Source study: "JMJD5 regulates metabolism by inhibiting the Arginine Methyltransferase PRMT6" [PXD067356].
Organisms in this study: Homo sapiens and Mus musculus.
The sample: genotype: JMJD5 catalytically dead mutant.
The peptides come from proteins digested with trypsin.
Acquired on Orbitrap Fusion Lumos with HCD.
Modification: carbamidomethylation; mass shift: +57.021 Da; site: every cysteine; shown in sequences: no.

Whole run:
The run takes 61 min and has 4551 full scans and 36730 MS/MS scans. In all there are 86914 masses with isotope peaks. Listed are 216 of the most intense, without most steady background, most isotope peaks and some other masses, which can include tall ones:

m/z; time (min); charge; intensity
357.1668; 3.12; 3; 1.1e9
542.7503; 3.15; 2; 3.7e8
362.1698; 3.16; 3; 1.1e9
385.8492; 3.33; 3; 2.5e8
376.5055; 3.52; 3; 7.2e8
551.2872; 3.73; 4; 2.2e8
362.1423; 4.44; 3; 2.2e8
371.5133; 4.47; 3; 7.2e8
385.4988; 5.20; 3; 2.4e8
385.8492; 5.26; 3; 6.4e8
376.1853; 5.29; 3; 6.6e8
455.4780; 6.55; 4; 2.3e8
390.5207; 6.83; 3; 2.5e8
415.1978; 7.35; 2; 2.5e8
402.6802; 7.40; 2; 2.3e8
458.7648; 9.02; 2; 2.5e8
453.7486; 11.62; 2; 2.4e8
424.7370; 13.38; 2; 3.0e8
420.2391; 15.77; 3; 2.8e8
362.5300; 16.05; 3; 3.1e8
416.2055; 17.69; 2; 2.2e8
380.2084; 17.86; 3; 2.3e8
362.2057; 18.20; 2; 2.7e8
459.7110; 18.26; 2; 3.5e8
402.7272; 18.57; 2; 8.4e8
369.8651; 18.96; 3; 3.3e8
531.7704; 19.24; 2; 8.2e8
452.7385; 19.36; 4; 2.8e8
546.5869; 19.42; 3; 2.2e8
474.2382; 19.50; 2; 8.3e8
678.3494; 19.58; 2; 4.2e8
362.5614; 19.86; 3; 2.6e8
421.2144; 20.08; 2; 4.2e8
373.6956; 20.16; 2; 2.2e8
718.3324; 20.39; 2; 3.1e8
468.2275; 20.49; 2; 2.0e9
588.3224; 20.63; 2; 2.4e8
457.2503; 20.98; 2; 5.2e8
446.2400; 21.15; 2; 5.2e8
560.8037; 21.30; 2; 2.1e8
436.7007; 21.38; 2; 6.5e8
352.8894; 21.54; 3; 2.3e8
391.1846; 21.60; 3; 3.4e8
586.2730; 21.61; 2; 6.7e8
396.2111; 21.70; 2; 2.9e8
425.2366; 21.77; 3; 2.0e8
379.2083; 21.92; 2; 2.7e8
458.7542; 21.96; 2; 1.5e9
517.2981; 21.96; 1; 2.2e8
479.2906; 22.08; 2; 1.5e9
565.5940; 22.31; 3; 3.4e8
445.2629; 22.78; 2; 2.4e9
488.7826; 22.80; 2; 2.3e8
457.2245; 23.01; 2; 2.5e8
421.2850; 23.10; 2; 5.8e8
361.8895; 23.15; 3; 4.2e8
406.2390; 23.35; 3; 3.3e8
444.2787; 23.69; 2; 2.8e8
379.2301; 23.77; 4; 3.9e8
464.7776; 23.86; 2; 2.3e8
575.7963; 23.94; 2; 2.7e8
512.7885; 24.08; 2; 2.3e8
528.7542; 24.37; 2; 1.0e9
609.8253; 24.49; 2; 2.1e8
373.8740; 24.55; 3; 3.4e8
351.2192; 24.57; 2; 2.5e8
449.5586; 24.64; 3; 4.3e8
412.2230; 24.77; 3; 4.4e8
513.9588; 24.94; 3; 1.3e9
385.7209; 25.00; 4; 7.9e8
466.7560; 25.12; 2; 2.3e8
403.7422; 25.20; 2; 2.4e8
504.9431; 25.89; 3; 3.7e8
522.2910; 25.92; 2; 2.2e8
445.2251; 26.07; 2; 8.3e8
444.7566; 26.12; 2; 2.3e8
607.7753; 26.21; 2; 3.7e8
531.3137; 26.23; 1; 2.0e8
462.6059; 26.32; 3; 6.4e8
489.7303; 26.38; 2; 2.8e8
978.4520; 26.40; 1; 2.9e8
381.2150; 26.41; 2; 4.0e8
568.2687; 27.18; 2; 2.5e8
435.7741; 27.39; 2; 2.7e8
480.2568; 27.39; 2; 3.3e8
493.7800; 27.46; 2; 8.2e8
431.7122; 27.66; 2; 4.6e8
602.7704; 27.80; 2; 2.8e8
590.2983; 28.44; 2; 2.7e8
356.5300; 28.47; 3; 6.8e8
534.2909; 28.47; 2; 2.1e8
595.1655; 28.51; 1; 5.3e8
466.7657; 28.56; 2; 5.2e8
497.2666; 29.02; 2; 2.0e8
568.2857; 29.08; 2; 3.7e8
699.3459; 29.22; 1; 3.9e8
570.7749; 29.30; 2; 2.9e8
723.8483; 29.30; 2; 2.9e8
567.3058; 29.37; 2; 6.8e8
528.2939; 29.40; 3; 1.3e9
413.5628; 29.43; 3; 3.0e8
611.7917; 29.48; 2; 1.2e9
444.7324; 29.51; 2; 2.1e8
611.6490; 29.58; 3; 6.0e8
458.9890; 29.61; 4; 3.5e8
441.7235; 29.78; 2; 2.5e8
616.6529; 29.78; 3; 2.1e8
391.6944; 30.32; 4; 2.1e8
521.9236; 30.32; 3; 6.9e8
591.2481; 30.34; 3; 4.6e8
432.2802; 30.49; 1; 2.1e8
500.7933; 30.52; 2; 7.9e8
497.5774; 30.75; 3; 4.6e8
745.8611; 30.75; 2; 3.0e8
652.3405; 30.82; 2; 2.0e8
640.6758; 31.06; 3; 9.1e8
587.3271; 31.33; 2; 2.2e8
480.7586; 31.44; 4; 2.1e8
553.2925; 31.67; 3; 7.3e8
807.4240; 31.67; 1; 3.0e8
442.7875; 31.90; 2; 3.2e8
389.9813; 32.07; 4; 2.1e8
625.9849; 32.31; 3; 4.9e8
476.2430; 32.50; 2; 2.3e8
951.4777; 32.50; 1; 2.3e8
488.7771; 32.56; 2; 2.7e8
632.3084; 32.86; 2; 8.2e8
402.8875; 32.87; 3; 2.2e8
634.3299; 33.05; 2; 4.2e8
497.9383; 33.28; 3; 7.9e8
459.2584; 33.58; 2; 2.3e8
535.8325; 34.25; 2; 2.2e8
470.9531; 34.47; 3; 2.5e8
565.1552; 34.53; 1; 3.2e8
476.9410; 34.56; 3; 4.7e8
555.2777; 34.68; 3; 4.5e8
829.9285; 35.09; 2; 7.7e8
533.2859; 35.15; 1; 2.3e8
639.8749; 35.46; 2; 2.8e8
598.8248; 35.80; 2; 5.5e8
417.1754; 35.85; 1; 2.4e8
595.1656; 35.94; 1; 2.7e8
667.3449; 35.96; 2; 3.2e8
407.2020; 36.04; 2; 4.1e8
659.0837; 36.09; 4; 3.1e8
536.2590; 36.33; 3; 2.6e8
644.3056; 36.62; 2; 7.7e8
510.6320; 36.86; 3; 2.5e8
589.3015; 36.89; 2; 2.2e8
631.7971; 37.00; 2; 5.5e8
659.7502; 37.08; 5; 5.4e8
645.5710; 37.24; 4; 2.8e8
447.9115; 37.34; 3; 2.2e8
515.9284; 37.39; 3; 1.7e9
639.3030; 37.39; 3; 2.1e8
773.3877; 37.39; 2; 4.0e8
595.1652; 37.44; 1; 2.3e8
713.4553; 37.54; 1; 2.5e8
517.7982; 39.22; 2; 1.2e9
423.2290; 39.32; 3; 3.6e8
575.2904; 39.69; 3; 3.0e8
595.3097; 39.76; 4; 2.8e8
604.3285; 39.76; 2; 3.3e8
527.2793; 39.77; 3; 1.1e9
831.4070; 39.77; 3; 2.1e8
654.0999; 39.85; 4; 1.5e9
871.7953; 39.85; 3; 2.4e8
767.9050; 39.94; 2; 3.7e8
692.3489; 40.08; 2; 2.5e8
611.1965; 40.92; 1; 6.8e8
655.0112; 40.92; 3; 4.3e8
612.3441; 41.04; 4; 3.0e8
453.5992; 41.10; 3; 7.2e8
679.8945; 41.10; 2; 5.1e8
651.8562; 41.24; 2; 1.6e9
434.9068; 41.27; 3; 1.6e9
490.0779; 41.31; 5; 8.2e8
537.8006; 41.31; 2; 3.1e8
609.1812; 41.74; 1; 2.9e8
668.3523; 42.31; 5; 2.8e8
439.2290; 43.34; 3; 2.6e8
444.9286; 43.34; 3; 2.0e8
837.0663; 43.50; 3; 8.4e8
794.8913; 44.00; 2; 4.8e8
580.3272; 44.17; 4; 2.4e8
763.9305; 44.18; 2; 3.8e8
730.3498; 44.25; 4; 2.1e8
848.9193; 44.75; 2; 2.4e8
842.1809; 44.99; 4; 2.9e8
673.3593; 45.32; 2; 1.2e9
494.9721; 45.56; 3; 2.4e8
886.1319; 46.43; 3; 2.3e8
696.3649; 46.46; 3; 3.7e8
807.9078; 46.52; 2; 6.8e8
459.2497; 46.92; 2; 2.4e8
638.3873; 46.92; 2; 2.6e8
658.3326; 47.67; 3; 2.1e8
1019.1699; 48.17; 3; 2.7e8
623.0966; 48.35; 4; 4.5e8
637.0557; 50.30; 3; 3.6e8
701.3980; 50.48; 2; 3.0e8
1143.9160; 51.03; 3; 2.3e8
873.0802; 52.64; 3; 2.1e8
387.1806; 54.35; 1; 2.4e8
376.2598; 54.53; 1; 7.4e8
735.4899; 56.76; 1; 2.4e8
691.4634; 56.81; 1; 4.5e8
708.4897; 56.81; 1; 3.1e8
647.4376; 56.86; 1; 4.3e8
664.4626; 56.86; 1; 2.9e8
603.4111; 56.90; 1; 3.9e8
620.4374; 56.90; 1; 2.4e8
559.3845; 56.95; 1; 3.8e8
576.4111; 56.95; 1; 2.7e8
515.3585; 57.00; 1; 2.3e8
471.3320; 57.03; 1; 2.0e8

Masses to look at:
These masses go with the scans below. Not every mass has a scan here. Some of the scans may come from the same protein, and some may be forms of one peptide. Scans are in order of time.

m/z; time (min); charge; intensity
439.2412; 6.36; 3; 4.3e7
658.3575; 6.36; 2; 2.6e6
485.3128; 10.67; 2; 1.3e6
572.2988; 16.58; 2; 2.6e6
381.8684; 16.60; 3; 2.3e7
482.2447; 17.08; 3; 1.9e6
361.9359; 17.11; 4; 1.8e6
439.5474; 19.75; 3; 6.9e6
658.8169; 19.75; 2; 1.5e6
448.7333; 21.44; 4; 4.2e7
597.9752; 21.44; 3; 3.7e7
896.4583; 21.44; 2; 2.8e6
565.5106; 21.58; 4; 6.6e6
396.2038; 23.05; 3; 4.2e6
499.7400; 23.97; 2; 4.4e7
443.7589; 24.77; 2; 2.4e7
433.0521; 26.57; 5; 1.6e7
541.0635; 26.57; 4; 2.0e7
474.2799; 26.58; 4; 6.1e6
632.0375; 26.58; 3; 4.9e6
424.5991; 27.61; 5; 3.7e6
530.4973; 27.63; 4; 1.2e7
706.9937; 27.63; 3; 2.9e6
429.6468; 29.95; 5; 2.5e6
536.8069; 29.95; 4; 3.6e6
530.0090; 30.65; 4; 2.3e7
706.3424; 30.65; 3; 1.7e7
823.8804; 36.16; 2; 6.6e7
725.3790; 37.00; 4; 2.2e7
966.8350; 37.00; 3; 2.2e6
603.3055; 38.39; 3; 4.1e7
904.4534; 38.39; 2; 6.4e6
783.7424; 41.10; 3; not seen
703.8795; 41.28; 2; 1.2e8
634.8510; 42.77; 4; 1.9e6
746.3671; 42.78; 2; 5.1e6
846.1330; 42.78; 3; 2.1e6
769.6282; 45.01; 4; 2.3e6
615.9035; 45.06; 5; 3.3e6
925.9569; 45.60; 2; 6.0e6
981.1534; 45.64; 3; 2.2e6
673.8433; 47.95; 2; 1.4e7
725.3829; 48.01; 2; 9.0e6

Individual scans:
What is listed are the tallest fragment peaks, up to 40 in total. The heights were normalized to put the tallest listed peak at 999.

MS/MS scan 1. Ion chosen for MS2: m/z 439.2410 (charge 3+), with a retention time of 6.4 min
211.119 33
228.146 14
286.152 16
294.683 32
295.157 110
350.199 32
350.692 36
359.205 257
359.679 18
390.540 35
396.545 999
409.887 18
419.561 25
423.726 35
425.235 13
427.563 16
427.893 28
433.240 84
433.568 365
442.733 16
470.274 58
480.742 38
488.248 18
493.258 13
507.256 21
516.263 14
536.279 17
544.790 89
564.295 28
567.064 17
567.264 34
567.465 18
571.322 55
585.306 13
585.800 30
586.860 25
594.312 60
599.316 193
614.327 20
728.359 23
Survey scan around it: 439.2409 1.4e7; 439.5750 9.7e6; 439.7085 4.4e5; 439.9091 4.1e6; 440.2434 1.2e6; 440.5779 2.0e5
Candidate peptides:
- ARLEEERERK [secure]
Ion assignments: 433.568 parent-17^3, 359.205 y(5)^2, 599.316 b(5), 544.790 y(8)^2, 433.240 parent-18^3, 470.274 b(4), 571.322 a(5), 350.692 y(5)-17^2, 423.726 y(6)^2, 211.119 b(2)-17, 350.199 y(5)-18^2, 294.683 y(4)^2, 728.359 b(6), 507.256 b(8)^2, 614.327 y(9)-17^2, 488.248 y(7)^2, 536.279 y(8)-17^2, 286.152 int(ER), 442.733 b(7)^2, 228.146 b(2), 585.306 b(9)^2

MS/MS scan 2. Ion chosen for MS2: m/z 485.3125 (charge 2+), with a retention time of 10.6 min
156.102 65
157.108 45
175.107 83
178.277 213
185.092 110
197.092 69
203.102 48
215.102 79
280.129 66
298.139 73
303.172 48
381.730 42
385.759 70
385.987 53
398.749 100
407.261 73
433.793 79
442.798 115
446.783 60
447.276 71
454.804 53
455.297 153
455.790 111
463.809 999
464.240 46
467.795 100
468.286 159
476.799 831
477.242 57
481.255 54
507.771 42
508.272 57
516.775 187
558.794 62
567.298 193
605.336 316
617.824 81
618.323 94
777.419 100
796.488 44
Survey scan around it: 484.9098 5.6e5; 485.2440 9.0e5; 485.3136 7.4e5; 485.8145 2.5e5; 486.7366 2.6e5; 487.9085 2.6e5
Candidate peptides: none found

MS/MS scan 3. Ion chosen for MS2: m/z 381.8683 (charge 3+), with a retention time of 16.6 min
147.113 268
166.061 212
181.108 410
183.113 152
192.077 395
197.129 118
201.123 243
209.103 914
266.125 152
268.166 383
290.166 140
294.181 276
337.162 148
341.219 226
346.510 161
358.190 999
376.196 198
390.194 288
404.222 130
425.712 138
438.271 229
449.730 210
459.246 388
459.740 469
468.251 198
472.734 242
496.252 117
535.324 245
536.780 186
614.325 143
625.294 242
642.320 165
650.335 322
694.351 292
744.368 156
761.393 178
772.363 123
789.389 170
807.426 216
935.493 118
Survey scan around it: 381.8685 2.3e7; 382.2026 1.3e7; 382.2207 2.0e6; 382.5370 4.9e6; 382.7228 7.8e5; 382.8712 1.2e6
Candidate peptides:
- AHQIDREFK [secure]
Ion assignments: 358.190 y(8)^3, 209.103 b(2), 459.740 y(7)-17^2, 181.108 a(2), 459.246 y(7)-18^2, 694.351 y(5), 294.181 y(2), 147.113 y(1), 376.196 parent-17^3, 468.251 y(7)^2, 536.780 y(8)^2, 266.125 int(HQ), 337.162 b(3), 290.166 y(4)^2, 425.712 b(7)^2, 404.222 y(6)^2, 935.493 y(7)

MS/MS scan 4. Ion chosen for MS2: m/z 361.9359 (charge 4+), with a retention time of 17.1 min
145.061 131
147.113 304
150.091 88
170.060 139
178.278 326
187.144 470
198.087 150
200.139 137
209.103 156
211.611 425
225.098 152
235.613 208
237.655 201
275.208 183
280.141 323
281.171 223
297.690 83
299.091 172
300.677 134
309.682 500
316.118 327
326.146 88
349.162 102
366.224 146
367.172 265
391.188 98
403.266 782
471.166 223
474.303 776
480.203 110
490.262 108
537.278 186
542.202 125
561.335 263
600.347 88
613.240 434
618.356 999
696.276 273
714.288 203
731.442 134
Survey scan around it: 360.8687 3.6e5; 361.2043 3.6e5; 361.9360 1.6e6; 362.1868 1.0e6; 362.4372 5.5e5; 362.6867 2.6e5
Candidate peptides:
- AAHSMDTLGSAGAKK [secure]
Ion assignments: 618.356 y(7), 403.266 y(4), 474.303 y(5), 309.682 y(7)^2, 613.240 b(6), 280.141 b(3), 147.113 y(1), 696.276 b(7)-18, 367.172 b(4), 561.335 y(6), 281.171 y(6)^2, 471.166 int(HSMD), 714.288 b(7), 237.655 y(5)^2, 275.208 y(2), 209.103 int(AH), 225.098 int(HS), 366.224 y(8)^2, 200.139 int(AK), 731.442 y(8), 300.677 y(7)-18^2, 145.061 int(GS), 480.203 b(5)-18, 349.162 b(4)-18, 600.347 y(7)-18

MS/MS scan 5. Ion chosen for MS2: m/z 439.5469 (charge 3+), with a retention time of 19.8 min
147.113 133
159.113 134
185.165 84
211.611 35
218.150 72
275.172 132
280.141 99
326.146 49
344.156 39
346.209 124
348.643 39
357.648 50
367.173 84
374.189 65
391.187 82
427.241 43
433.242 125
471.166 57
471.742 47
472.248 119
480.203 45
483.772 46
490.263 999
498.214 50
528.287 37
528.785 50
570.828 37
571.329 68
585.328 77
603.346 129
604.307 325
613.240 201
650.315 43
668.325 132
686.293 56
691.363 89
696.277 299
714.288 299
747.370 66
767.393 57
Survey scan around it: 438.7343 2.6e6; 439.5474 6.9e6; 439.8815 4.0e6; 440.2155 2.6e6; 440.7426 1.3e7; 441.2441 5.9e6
Relative to scan 4, the neutral mass is about 128.10 Da lighter. Shared peaks include that scan's b(3), b(4), b(6), b(7) and y(1). Shifted by that mass: that scan's y(4) to 275.172 (y(3) here), y(5) to 346.209 (y(4) here), y(6) to 433.242 (y(5) here), y(7) to 490.263 (y(6) here), y(8) to 603.346 (y(7) here).
Candidate peptides:
- AAHSMDTLGSAGAK [secure]
Ion assignments: 490.263 y(6), 696.277 b(7)-18, 714.288 b(7), 613.240 b(6), 147.113 y(1), 275.172 y(3), 603.346 y(7), 433.242 y(5), 346.209 y(4), 472.248 y(6)-18, 280.141 b(3), 367.173 b(4), 218.150 y(2), 471.166 int(HSMD), 686.293 a(7), 498.214 b(5), 357.648 b(7)^2, 480.203 b(5)-18, 348.643 b(7)-18^2

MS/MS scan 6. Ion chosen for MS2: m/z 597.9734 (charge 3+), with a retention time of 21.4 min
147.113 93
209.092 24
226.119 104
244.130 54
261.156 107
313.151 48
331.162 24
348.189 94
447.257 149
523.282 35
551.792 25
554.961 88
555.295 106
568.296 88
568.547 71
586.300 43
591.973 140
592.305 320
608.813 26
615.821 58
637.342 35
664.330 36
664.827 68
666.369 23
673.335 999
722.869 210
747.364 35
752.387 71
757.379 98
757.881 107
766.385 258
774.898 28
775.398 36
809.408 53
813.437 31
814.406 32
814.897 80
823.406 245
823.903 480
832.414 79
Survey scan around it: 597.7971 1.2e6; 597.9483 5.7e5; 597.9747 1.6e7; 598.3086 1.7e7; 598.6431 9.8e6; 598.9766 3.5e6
Candidate peptides:
- ERQRLFSQGQDVSNK [secure]
Ion assignments: 673.335 b(11)^2, 823.903 b(14)^2 M+1, 592.305 parent-17^3, 766.385 b(13)^2, 823.406 b(14)^2, 722.869 b(12)^2, 447.257 y(4), 591.973 parent-18^3, 757.881 b(13)-18^2 M+1, 261.156 y(2), 555.295 y(14)^3 M+1, 757.379 b(13)-18^2, 348.189 y(3), 147.113 y(1), 554.961 y(14)^3, 814.897 b(14)-17^2, 664.827 b(11)-17^2, 615.821 b(10)^2, 244.130 y(2)-17, 664.330 b(11)-18^2, 523.282 b(8)^2, 747.364 y(7), 814.406 b(14)-18^2, 813.437 b(6)-17, 551.792 b(9)^2, 331.162 y(3)-17, 666.369 b(5)-17

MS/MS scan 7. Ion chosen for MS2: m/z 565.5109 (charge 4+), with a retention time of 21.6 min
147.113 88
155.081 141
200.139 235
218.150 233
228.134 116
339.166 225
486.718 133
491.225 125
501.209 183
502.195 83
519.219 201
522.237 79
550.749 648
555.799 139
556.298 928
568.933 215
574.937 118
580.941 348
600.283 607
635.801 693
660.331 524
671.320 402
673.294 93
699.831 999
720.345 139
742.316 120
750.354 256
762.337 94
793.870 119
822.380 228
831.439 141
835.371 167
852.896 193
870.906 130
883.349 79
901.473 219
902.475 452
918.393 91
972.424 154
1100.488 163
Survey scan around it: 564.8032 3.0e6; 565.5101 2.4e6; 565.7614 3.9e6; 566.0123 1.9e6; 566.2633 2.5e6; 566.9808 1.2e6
Candidate peptides:
- GPNSYPGSTGAAVGAHDACRDAK [secure]
Ion assignments: 699.831 y(14)^2, 635.801 y(12)^2, 550.749 y(10)^2, 600.283 y(11)^2, 671.320 y(13)^2, 580.941 y(18)^3, 750.354 y(15)^2, 200.139 y(2)-18, 218.150 y(2), 822.380 y(17)^2, 519.219 b(5), 501.209 b(5)-18, 835.371 y(7), 1100.488 y(10), 972.424 y(8), 155.081 b(2), 720.345 y(6), 486.718 y(8)^2, 870.906 y(18)^2, 491.225 a(5), 742.316 b(8)-18, 793.870 y(16)^2, 228.134 int(AVG), 673.294 b(7), 918.393 b(10), 147.113 y(1), 502.195 b(5)-17, 522.237 y(9)^2

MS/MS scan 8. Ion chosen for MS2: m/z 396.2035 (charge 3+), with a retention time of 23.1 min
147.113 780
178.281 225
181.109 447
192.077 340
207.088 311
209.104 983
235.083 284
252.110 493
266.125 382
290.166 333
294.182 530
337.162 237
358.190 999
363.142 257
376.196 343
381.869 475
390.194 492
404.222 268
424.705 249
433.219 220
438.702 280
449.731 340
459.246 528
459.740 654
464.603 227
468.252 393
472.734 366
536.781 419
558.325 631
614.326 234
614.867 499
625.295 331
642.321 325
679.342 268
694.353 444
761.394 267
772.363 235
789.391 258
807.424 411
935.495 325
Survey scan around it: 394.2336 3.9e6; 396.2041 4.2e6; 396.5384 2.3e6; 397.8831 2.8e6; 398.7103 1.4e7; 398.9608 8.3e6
Against scan 3, the neutral mass is about 43.01 Da heavier. Shared peaks include that scan's y(2), y(4)^2, y(5), y(6)^2, y(7), y(7)^2, y(8)^2 and y(8)^3. Shifted by that mass: that scan's b(2) to 252.110.
Candidate peptides:
- [+43.0058]-AHQIDREFK [probable]
Ion assignments: 358.190 y(8)^3, 147.113 y(1), 459.740 y(7)-17^2, 294.182 y(2), 459.246 y(7)-18^2, 252.110 b(2), 694.353 y(5), 536.781 y(8)^2, 468.252 y(7)^2, 266.125 int(HQ), 290.166 y(4)^2, 935.495 y(7), 438.702 b(7)-17^2, 404.222 y(6)^2, 363.142 b(3)-17, 433.219 int(REF)

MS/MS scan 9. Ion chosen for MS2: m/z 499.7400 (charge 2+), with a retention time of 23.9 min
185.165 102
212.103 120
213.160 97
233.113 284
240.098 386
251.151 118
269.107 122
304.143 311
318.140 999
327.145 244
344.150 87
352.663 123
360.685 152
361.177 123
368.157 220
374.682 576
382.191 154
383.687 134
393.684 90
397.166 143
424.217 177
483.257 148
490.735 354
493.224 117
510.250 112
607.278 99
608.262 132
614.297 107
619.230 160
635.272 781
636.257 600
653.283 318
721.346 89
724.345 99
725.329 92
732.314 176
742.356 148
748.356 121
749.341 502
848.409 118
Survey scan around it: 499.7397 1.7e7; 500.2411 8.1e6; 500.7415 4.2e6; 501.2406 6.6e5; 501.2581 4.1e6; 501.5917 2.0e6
Candidate peptides:
- QQQMHIVD [secure]
Ion assignments: 318.140 b(5)-18^2, 635.272 b(5)-18, 636.257 b(5)-17, 374.682 b(6)-18^2, 749.341 b(6)-17, 240.098 b(2)-17, 490.735 parent-18^2, 653.283 b(5), 233.113 y(2), 327.145 b(5)^2, 368.157 b(3)-17, 424.217 b(7)-18^2, 382.191 int(MHI), 483.257 y(4), 742.356 y(6), 397.166 int(QMH), 383.687 b(6)^2, 269.107 int(MH), 748.356 b(6)-18, 848.409 b(7)-17, 251.151 int(HI), 510.250 int(QMHI), 614.297 y(5), 185.165 int(IV-28), 724.345 y(6)-18, 213.160 int(IV), 725.329 y(6)-17

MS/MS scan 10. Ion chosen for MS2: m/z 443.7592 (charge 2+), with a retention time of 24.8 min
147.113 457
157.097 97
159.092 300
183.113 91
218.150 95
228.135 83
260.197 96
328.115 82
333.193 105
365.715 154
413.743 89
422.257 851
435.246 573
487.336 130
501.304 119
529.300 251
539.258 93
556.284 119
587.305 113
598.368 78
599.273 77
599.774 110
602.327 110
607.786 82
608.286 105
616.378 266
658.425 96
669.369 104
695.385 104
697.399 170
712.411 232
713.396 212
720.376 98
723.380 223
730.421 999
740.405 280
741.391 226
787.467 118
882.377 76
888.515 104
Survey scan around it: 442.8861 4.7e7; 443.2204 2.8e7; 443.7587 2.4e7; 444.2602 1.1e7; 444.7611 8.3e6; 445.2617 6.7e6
Candidate peptides:
- [+43.0058]-LNERLAK [probable]
Ion assignments: 730.421 y(6), 435.246 parent-17^2, 147.113 y(1), 740.405 b(6), 616.378 y(5), 712.411 y(6)-18, 723.380 b(6)-17, 713.396 y(6)-17, 365.715 y(6)^2, 487.336 y(4), 556.284 b(4), 669.369 b(5), 157.097 b(1), 218.150 y(2), 539.258 b(4)-17, 598.368 y(5)-18

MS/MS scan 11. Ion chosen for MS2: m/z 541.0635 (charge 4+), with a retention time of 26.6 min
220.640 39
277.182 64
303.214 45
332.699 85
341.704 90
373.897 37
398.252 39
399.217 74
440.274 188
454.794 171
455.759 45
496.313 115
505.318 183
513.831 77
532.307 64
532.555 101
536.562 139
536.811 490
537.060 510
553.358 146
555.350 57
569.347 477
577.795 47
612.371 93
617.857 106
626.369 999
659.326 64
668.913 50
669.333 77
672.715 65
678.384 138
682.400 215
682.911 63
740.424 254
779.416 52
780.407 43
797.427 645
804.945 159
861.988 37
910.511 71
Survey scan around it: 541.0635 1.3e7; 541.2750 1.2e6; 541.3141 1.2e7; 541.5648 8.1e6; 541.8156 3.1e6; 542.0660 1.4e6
Candidate peptides:
- QGRRVVVITQNIDELHRK [secure]
Ion assignments: 626.369 b(11)^2, 797.427 y(6), 537.060 parent-17^4 M+1, 536.811 parent-17^4, 569.347 b(10)^2, 740.424 b(13)^2, 682.400 y(5), 440.274 y(3), 505.318 b(9)^2, 454.794 b(8)^2, 804.945 b(14)^2, 553.358 y(4), 536.562 parent-18^4, 496.313 b(9)-18^2, 617.857 b(11)-17^2, 341.704 y(5)^2, 332.699 y(5)-18^2, 399.217 y(6)^2, 910.511 y(7), 277.182 y(4)^2, 682.911 b(12)^2, 779.416 y(6)-18, 303.214 y(2), 455.759 y(7)^2, 780.407 y(6)-17, 398.252 b(7)^2, 220.640 y(3)^2

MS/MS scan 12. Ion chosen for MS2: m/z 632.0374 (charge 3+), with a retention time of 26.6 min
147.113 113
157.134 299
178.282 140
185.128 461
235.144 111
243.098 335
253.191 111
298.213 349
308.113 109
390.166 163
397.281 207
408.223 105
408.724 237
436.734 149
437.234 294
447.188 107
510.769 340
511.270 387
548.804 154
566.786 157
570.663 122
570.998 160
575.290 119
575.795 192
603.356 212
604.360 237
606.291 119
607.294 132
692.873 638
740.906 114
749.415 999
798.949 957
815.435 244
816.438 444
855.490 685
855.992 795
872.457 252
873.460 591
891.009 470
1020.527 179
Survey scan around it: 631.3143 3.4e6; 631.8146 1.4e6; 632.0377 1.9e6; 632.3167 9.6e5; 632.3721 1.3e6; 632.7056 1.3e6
Candidate peptides:
- IAIVLGRTQNTSLSRHK [probable]
Ion assignments: 749.415 y(13)^2, 798.949 y(14)^2, 855.992 y(15)^2 M+1, 855.490 y(15)^2, 692.873 y(12)^2, 891.009 y(16)^2, 185.128 b(2), 298.213 b(3), 157.134 a(2), 397.281 b(4), 570.998 y(15)^3 M+1, 570.663 y(15)^3, 740.906 y(13)-17^2, 147.113 y(1)

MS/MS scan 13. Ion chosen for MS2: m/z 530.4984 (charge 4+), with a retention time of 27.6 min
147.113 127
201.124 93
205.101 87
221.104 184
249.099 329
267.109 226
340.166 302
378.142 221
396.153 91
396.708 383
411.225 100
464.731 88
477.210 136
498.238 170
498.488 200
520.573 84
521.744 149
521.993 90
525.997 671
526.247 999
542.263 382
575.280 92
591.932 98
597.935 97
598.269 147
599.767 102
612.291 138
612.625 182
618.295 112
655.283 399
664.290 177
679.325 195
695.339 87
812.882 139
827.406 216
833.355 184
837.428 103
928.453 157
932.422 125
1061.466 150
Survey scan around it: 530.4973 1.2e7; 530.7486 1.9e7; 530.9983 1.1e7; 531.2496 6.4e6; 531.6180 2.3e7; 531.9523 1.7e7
Candidate peptides:
- EHEVFQRDGNDLHMTYK [secure]
Ion assignments: 526.247 parent-17^4, 525.997 parent-18^4, 655.283 b(11)-18^2, 396.708 y(6)^2, 542.263 y(4), 249.099 b(2)-18, 340.166 y(5)^2, 267.109 b(2), 378.142 b(3)-18, 498.488 y(16)^4 M+1, 679.325 y(5), 664.290 b(11)^2, 498.238 y(16)^4, 1061.466 y(9)-17, 812.882 y(13)^2, 477.210 b(4)-18, 147.113 y(1), 618.295 y(15)^3, 411.225 y(3), 575.280 y(14)^3, 396.153 b(3)

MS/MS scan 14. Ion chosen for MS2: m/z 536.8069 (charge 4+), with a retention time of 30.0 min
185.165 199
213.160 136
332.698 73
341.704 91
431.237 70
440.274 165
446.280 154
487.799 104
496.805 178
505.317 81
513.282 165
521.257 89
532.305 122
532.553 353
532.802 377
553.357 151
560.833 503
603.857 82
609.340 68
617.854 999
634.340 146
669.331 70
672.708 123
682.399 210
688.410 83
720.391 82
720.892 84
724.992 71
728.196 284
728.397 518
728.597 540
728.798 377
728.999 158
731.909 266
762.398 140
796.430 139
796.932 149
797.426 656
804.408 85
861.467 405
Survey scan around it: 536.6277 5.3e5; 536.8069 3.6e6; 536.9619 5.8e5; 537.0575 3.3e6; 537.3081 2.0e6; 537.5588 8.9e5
Relative to scan 11, this peptide measures about 17.03 Da lighter. The peaks in common include that scan's y(3), y(4), y(5), y(5)^2 and y(6). Shifted by that mass, divided by the ion's charge: that scan's b(8)^2 to 446.280, b(9)^2 to 496.805, b(10)^2 to 560.833, b(11)^2 to 617.854, b(13)^2 to 731.909.
Candidate peptides:
- [-17.0265]-QGRRVVVITQNIDELHRK [probable]
Ion assignments: 617.854 b(11)^2, 797.426 y(6), 560.833 b(10)^2, 532.802 parent-17^4 M+1, 532.553 parent-17^4, 731.909 b(13)^2, 682.399 y(5), 185.165 int(VI-28), 496.805 b(9)^2, 440.274 y(3), 446.280 b(8)^2, 553.357 y(4), 796.932 b(14)^2 M+1, 796.430 b(14)^2, 213.160 int(VI), 532.305 parent-18^4, 487.799 b(9)-18^2, 341.704 y(5)^2, 332.698 y(5)-18^2, 609.340 b(11)-17^2

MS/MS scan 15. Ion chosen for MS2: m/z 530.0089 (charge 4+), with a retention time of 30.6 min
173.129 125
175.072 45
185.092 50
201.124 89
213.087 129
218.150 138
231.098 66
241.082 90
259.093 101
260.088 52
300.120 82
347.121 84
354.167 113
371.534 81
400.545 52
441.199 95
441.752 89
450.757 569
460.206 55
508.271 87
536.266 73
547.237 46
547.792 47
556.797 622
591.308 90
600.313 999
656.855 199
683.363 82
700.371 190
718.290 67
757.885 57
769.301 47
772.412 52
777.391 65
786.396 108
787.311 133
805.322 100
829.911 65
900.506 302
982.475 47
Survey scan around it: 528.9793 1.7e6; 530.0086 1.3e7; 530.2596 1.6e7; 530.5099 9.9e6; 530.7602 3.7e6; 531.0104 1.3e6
Candidate peptides:
- EELSSGDSLSPDPWKRDAK [secure]
Ion assignments: 600.313 y(10)^2, 556.797 y(9)^2, 450.757 y(7)^2, 900.506 y(7), 656.855 y(11)^2, 700.371 y(12)^2, 218.150 y(2), 787.311 b(8)-18, 213.087 int(PD), 354.167 b(3)-18, 786.396 y(14)^2, 259.093 b(2), 805.322 b(8), 441.199 b(4)-18, 241.082 b(2)-18, 591.308 y(10)-18^2, 201.124 y(2)-17, 441.752 y(7)-18^2, 508.271 y(8)^2, 347.121 int(SSGD), 683.363 int(PWKRD), 300.120 int(SPD), 371.534 y(9)^3, 718.290 b(7), 231.098 a(2), 829.911 y(15)^2, 777.391 y(14)-18^2, 757.885 y(13)^2, 400.545 y(10)^3, 260.088 int(SGD), 185.092 int(SP), 547.792 y(9)-18^2, 175.072 int(SS)

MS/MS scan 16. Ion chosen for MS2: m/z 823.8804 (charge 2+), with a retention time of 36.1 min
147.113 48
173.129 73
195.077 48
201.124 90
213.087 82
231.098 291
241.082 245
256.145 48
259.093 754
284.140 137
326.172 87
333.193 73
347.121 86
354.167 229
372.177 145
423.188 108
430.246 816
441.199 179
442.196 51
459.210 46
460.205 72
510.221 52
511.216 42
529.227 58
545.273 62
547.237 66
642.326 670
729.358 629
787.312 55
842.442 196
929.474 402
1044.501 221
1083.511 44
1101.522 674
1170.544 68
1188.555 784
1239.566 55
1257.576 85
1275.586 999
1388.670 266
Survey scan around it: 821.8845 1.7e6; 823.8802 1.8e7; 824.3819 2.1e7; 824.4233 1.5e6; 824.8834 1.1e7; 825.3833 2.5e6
Candidate peptides:
- EELSSGDSLSPDPWK [secure]
Ion assignments: 1275.586 y(12), 430.246 y(3), 1188.555 y(11), 259.093 b(2), 1101.522 y(10), 642.326 y(5), 729.358 y(6), 929.474 y(8), 231.098 a(2), 1388.670 y(13), 241.082 b(2)-18, 354.167 b(3)-18, 1044.501 y(9), 842.442 y(7), 441.199 b(4)-18, 372.177 b(3), 284.140 int(PW), 201.124 int(LS), 347.121 int(SSGD), 1257.576 y(12)-18, 213.087 int(PD), 333.193 y(2), 173.129 int(LS-28), 1170.544 y(11)-18, 545.273 y(4), 787.312 b(8)-18, 147.113 y(1), 256.145 int(PW-28), 459.210 b(4), 1083.511 y(10)-18

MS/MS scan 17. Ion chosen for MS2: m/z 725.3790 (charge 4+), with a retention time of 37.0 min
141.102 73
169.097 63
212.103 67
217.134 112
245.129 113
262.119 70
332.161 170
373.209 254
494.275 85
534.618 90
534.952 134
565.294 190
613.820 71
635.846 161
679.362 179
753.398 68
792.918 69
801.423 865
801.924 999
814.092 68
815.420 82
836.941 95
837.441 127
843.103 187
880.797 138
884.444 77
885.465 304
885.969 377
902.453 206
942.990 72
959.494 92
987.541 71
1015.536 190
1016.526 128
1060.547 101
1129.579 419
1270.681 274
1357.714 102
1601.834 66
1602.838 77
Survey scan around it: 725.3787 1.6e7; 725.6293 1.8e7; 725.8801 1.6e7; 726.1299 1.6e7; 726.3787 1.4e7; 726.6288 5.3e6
Candidate peptides:
- LGQMRTQSLNPAPFSPLTAQQMKPEK [probable]
Ion assignments: 801.924 y(14)^2 M+1, 801.423 y(14)^2, 1129.579 b(10), 885.969 y(16)^2 M+1, 885.465 y(16)^2, 1270.681 y(11), 373.209 y(3), 902.453 b(8), 565.294 b(10)^2, 1015.536 b(9), 679.362 y(12)^2, 332.161 int(PFS), 635.846 y(11)^2, 534.952 y(14)^3 M+1, 837.441 y(15)^2 M+1, 245.129 int(PF), 217.134 int(PF-28), 1357.714 y(12), 1060.547 y(9), 836.941 y(15)^2, 959.494 y(8), 534.618 y(14)^3, 815.420 b(7), 884.444 b(8)-18, 1602.838 y(14) M+1, 141.102 int(PA-28), 613.820 b(11)^2, 987.541 a(9), 212.103 int(NP), 1601.834 y(14), 169.097 int(PA)

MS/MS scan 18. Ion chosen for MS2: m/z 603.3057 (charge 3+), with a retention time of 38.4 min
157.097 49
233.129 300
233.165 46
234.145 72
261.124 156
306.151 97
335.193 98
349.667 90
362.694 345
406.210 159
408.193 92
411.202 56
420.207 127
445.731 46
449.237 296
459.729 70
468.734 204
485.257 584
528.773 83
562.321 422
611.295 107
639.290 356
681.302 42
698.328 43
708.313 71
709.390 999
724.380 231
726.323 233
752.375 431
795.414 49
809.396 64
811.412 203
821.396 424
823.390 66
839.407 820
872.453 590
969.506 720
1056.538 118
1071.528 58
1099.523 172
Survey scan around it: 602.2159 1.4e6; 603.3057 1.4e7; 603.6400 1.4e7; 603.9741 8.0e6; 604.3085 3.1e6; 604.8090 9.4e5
Candidate peptides:
- FDRGYISPYFINTSK [secure]
Ion assignments: 709.390 y(6), 839.407 b(7), 969.506 y(8), 872.453 y(7), 485.257 y(8)^2, 752.375 b(6), 821.396 b(7)-18, 562.321 y(5), 639.290 b(5), 233.129 int(PY-28), 449.237 y(4), 724.380 a(6), 468.734 b(8)^2, 811.412 a(7), 1099.523 b(9), 261.124 int(PY), 420.207 b(7)^2, 1056.538 y(9), 611.295 a(5), 335.193 y(3), 408.193 int(PYF), 528.773 y(9)^2, 234.145 y(2), 459.729 b(8)-18^2, 1071.528 a(9), 411.202 b(7)-18^2

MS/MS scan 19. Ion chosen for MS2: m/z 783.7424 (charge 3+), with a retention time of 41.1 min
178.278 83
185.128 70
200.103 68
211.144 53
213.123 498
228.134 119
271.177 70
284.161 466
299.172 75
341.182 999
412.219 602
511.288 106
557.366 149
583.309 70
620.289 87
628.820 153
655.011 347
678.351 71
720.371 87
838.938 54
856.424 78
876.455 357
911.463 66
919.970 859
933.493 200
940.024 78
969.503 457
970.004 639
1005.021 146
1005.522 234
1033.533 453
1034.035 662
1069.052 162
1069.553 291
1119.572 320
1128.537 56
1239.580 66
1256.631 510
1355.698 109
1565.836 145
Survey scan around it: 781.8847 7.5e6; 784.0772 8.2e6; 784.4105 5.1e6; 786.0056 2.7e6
Candidate peptides:
- [+42.0106]-AVAGAVSGEPLVHWCTQQLRK [secure]
Ion assignments: 341.182 b(4), 919.970 y(15)^2, 1034.035 y(18)^2 M+1, 970.004 y(16)^2 M+1, 412.219 b(5), 1256.631 y(9), 213.123 b(2), 284.161 b(3), 969.503 y(16)^2, 1033.533 y(18)^2, 876.455 y(14)^2, 1119.572 y(8), 1069.553 y(19)^2 M+1, 1005.522 y(17)^2 M+1, 933.493 y(7), 1069.052 y(19)^2, 628.820 y(9)^2, 1005.021 y(17)^2, 1565.836 y(12), 228.134 int(VAG), 1355.698 y(10), 511.288 b(6), 299.172 int(VAGA), 678.351 y(10)^2, 185.128 a(2), 200.103 int(AGA), 911.463 y(15)-17^2, 838.938 y(13)-18^2, 211.144 int(PL)

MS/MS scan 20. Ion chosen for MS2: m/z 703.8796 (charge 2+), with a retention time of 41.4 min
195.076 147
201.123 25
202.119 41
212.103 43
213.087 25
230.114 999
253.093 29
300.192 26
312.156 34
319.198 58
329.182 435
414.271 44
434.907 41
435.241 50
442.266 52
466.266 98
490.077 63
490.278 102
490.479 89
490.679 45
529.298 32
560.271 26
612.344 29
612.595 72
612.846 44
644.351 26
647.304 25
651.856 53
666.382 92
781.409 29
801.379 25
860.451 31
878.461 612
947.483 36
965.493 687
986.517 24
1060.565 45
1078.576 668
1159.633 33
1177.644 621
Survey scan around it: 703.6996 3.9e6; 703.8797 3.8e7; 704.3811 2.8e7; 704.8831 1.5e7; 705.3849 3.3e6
Candidate peptides:
- TQVLSPDSLFTAK [secure]
Ion assignments: 230.114 b(2), 965.493 y(9), 1078.576 y(10), 1177.644 y(11), 878.461 y(8), 329.182 b(3), 466.266 y(4), 666.382 y(6), 319.198 y(3), 442.266 b(4), 1060.565 y(10)-18, 414.271 a(4), 212.103 b(2)-18, 202.119 a(2), 947.483 y(9)-18, 312.156 b(3)-17, 1159.633 y(11)-18, 529.298 b(5), 860.451 y(8)-18, 781.409 y(7), 644.351 y(12)-18^2, 300.192 int(VLS), 560.271 int(PDSLF), 213.087 b(2)-17, 201.123 y(2)-17

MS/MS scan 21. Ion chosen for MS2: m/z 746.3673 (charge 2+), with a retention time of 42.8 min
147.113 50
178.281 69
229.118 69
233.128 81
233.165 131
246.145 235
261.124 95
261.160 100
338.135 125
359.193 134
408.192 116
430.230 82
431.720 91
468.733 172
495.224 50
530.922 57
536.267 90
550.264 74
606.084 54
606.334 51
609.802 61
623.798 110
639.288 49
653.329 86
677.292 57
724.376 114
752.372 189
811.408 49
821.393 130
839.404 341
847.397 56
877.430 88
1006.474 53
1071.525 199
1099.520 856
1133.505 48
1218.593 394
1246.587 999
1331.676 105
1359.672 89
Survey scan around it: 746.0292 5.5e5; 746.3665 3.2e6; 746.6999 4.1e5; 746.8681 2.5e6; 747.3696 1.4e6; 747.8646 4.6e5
Compared with scan 18, the neutral mass is about 316.18 Da lighter. Recurring here: scan 18's b(5), b(6), b(7), b(8)^2 and b(9). Moved by the same mass: that scan's y(5) to 246.145 (y(2) here), y(8) to 653.329 (y(5) here).
Candidate peptides:
- FDRGYISPYFIN [secure]
Ion assignments: 1246.587 b(10), 1099.520 b(9), 1218.593 a(10), 839.404 b(7), 246.145 y(2), 1071.525 a(9), 752.372 b(6), 468.733 b(8)^2, 233.165 int(FI-28), 821.393 b(7)-18, 408.192 int(PYF), 724.376 a(6), 623.798 b(10)^2, 1331.676 a(11), 261.160 int(FI), 261.124 int(PY), 1359.672 b(11), 653.329 y(5), 233.128 int(PY-28), 550.264 b(9)^2, 229.118 y(2)-17, 495.224 int(SPYF), 639.288 b(5), 811.408 a(7)

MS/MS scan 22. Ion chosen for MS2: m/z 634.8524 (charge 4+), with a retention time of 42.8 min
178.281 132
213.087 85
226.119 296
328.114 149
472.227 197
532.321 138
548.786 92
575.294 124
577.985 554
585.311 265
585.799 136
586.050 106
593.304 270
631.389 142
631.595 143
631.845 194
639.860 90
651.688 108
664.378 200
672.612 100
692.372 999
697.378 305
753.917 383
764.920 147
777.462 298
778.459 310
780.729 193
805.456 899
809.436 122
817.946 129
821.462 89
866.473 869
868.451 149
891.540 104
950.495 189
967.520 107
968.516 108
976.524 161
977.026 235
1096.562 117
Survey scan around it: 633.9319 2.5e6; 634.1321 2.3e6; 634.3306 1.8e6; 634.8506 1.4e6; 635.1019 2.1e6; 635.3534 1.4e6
Candidate peptides:
- RTFSTVLPQIDTTGQLFVQTRK [secure]
Ion assignments: 692.372 b(6), 805.456 b(7), 866.473 y(15)^2, 577.985 y(15)^3, 753.917 y(13)^2, 778.459 y(6), 697.378 y(12)^2, 777.462 a(7), 226.119 int(PQ), 593.304 b(5), 664.378 a(6), 631.389 y(5), 532.321 y(4), 817.946 y(14)^2, 575.294 b(5)-18, 809.436 y(14)-17^2, 891.540 y(7), 639.860 y(11)^2

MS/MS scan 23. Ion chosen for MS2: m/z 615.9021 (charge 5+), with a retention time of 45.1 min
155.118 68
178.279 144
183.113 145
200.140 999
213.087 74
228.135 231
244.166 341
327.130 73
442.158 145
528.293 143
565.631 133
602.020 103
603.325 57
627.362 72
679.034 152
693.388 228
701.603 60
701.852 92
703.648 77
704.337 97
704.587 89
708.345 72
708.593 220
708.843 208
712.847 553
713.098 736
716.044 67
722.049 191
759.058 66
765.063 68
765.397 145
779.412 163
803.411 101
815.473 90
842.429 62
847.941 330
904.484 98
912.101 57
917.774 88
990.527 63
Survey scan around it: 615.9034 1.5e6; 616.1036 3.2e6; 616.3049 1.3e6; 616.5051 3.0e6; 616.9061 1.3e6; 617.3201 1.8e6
Candidate peptides:
- NLPDNDNEENLIHGDFRLDNIVFHPK [probable]
Ion assignments: 200.140 a(2), 244.166 y(2), 847.941 y(14)^2, 228.135 b(2), 693.388 y(11)^2, 722.049 y(18)^3, 779.412 y(13)^2, 679.034 y(17)^3, 765.397 y(19)^3 M+1, 442.158 int(PDND), 528.293 y(4), 565.631 y(14)^3, 904.484 y(15)^2, 917.774 y(23)^3, 213.087 int(PD), 327.130 int(PDN), 627.362 y(5), 765.063 y(19)^3, 603.325 y(15)^3

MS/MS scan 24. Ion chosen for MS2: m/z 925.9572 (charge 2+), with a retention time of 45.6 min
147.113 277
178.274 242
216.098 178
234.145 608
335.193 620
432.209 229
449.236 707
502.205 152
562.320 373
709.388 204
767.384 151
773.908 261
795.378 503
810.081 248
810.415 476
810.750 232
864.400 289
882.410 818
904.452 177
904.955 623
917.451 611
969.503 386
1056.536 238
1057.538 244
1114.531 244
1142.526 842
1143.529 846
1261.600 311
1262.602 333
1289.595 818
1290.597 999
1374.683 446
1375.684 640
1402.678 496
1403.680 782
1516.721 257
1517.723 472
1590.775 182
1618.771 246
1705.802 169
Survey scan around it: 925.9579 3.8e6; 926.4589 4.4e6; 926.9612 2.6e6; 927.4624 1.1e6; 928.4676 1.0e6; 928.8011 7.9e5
Relative to scan 18, this peptide measures about 43.00 Da heavier. The peaks in common include that scan's y(2), y(3), y(4), y(5), y(6), y(8) and y(9). Shifted by that mass: scan 18's b(6) to 795.378, b(7) to 882.410, b(9) to 1142.526.
Candidate peptides:
- [+43.0058]-FDRGYISPYFINTSK [favoured]
Ion assignments: 1290.597 b(10) M+1, 1143.529 b(9) M+1, 1142.526 b(9), 882.410 b(7), 1289.595 b(10), 1403.680 b(11) M+1, 449.236 y(4), 1375.684 a(11) M+1, 335.193 y(3), 917.451 parent-17^2, 234.145 y(2), 795.378 b(6), 1402.678 b(11), 1374.683 a(11), 969.503 y(8), 562.320 y(5), 1262.602 a(10) M+1, 1261.600 a(10), 864.400 b(7)-18, 147.113 y(1), 1516.721 b(12), 1114.531 a(9), 1057.538 y(9) M+1, 1056.536 y(9), 432.209 y(4)-17, 709.388 y(6), 216.098 int(NT), 502.205 b(4)-17, 767.384 a(6)

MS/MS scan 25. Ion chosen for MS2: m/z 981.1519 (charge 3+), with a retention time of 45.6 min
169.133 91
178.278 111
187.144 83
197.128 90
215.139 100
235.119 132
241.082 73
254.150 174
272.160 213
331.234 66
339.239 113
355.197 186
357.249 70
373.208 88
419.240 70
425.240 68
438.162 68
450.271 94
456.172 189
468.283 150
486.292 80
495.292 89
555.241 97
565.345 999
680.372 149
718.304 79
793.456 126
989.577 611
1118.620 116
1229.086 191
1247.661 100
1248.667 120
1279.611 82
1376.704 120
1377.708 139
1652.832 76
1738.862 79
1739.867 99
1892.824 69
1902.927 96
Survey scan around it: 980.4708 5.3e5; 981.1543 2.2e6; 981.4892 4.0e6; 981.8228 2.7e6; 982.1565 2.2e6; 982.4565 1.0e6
Candidate peptides:
- LGTITPDGADVYSFQEEEPVLDPHLAK [probable]
Ion assignments: 565.345 y(5), 989.577 y(9), 272.160 b(3), 456.172 int(PDGAD), 254.150 b(3)-18, 468.283 b(5)-18, 680.372 y(6), 1377.708 y(12) M+1, 235.119 int(PH), 793.456 y(7), 1376.704 y(12), 1248.667 y(11) M+1, 1118.620 y(10), 1247.661 y(11), 215.139 int(TI), 1739.867 y(15) M+1, 555.241 int(PDGADV), 169.133 int(PV-28), 197.128 int(PV), 495.292 y(9)^2, 373.208 int(GTIT), 187.144 int(TI-28), 486.292 b(5), 1738.862 y(15), 419.240 int(PHLA), 425.240 int(PVLD), 331.234 y(3)

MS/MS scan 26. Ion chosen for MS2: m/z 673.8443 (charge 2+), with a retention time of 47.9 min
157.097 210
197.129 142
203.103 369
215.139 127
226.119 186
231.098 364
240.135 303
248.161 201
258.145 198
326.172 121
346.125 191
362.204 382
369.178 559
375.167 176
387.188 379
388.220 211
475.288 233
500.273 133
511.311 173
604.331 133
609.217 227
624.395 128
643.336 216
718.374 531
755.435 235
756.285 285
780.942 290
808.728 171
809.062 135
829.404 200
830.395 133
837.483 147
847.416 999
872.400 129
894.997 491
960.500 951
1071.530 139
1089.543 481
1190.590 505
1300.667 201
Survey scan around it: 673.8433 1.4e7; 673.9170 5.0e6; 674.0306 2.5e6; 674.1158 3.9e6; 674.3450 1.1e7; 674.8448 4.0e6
Candidate peptides:
- [+43.0058]-LTELENELNTK [probable]
Ion assignments: 847.416 y(7), 960.500 y(8), 369.178 b(3)-18, 718.374 y(6), 1190.590 y(10), 1089.543 y(9), 362.204 y(3), 387.188 b(3), 203.103 int(TE-28), 231.098 int(TE), 240.135 b(2)-18, 475.288 y(4), 157.097 b(1), 248.161 y(2), 829.404 y(7)-18, 258.145 b(2), 1071.530 y(9)-18, 500.273 b(4), 604.331 y(5), 830.395 y(7)-17, 872.400 b(7)

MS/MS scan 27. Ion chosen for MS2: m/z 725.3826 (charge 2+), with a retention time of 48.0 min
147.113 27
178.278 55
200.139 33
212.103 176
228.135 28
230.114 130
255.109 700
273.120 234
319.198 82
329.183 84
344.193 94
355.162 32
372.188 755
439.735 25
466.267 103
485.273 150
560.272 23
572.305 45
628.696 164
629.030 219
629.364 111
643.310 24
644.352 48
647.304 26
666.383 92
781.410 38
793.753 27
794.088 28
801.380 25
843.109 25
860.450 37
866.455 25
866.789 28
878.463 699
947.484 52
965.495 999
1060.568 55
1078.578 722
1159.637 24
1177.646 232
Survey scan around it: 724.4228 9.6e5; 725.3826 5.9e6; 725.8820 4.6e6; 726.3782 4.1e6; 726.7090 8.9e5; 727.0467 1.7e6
Against scan 20, this peptide measures about 43.01 Da heavier. The peaks in common include that scan's y(3), y(4), y(6), y(7), y(8), y(9), y(10) and y(11). Shifted by that mass: that scan's b(2) to 273.120, b(3) to 372.188, b(4) to 485.273, b(5) to 572.305.
Candidate peptides:
- [+43.0058]-TQVLSPDSLFTAK [probable]
Ion assignments: 965.495 y(9), 372.188 b(3), 1078.578 y(10), 255.109 b(2)-18, 878.463 y(8), 273.120 b(2), 1177.646 y(11), 485.273 b(4), 466.267 y(4), 344.193 a(3), 666.383 y(6), 319.198 y(3), 1060.568 y(10)-18, 947.484 y(9)-18, 644.352 y(12)-18^2, 572.305 b(5), 781.410 y(7), 860.450 y(8)-18, 200.139 y(2)-18, 355.162 b(3)-17, 228.135 int(QV), 147.113 y(1), 439.735 y(8)^2, 1159.637 y(11)-18, 560.272 int(PDSLF)

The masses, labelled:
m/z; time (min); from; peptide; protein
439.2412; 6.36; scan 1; ARLEEERERK; AFDN
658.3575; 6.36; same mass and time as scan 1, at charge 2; ARLEEERERK; AFDN
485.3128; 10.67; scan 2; no label; -
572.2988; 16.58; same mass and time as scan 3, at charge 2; AHQIDREFK; ACAD11
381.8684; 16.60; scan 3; AHQIDREFK; ACAD11
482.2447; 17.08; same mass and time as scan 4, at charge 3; AAHSMDTLGSAGAKK; ACAD11
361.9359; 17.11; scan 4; AAHSMDTLGSAGAKK; ACAD11
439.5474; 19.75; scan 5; AAHSMDTLGSAGAK; ACAD11
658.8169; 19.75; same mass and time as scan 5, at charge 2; AAHSMDTLGSAGAK; ACAD11
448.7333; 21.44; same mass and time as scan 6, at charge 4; ERQRLFSQGQDVSNK; AFDN
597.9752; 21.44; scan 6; ERQRLFSQGQDVSNK; AFDN
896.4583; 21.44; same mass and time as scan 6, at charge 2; ERQRLFSQGQDVSNK; AFDN
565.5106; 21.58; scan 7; GPNSYPGSTGAAVGAHDACRDAK; AFDN
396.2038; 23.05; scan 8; [+43.0058]-AHQIDREFK; ACAD11
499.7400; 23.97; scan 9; QQQMHIVD; AFDN
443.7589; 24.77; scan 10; [+43.0058]-LNERLAK; HSPD1
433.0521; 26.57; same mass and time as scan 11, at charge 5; QGRRVVVITQNIDELHRK; SIRT5
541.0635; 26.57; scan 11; QGRRVVVITQNIDELHRK; SIRT5
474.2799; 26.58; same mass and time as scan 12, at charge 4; IAIVLGRTQNTSLSRHK; ACAD11
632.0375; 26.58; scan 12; IAIVLGRTQNTSLSRHK; ACAD11
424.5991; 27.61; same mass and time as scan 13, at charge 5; EHEVFQRDGNDLHMTYK; DNAJA2
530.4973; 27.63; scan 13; EHEVFQRDGNDLHMTYK; DNAJA2
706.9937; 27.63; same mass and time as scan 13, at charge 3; EHEVFQRDGNDLHMTYK; DNAJA2
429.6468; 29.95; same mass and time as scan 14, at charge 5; [-17.0265]-QGRRVVVITQNIDELHRK; SIRT5
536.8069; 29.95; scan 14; [-17.0265]-QGRRVVVITQNIDELHRK; SIRT5
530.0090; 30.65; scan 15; EELSSGDSLSPDPWKRDAK; AFDN
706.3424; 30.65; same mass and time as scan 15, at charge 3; EELSSGDSLSPDPWKRDAK; AFDN
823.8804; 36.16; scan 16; EELSSGDSLSPDPWK; AFDN
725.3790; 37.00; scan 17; LGQMRTQSLNPAPFSPLTAQQMKPEK; AFDN
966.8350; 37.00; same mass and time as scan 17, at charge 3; LGQMRTQSLNPAPFSPLTAQQMKPEK; AFDN
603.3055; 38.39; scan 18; FDRGYISPYFINTSK; HSPD1
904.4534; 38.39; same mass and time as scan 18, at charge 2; FDRGYISPYFINTSK; HSPD1
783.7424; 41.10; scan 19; [+42.0106]-AVAGAVSGEPLVHWCTQQLRK; TRIP4
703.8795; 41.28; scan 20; TQVLSPDSLFTAK; AFDN
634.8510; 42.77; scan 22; RTFSTVLPQIDTTGQLFVQTRK; ACAD11
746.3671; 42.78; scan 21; FDRGYISPYFIN; HSPD1
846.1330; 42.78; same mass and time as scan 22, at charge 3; RTFSTVLPQIDTTGQLFVQTRK; ACAD11
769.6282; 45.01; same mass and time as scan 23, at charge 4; NLPDNDNEENLIHGDFRLDNIVFHPK; ACAD11
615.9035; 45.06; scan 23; NLPDNDNEENLIHGDFRLDNIVFHPK; ACAD11
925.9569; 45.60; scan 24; [+43.0058]-FDRGYISPYFINTSK (uncertain); HSPD1, if the peptide is right
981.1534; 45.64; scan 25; LGTITPDGADVYSFQEEEPVLDPHLAK; USP13
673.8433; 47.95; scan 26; [+43.0058]-LTELENELNTK; AFDN
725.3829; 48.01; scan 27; [+43.0058]-TQVLSPDSLFTAK; AFDN

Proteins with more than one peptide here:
- Scans 1, 6, 7, 9, 15, 16, 17, 20, 26 and 27: 9 peptides of Afadin (AFDN, P55196). These scans cover residues 1424-1433, 1441-1466, 1503-1521, 1527-1534, 1717-1729, 1746-1768, 1793-1807 and 1814-1824 of its 1824 residues.
- Scans 3, 4, 5, 8, 12, 22 and 23: 6 peptides of Acyl-CoA dehydrogenase family member 11 (ACAD11, Q709F0). These scans cover residues 81-89, 208-233, 357-378, 549-565 and 691-705 of its 780 residues.
- Scans 10, 18 and 21: 3 peptides of 60 kDa heat shock protein, mitochondrial (HSPD1, P10809). These scans cover residues 219-233 and 390-396 of its 573 residues. Scan 24 may belong here too.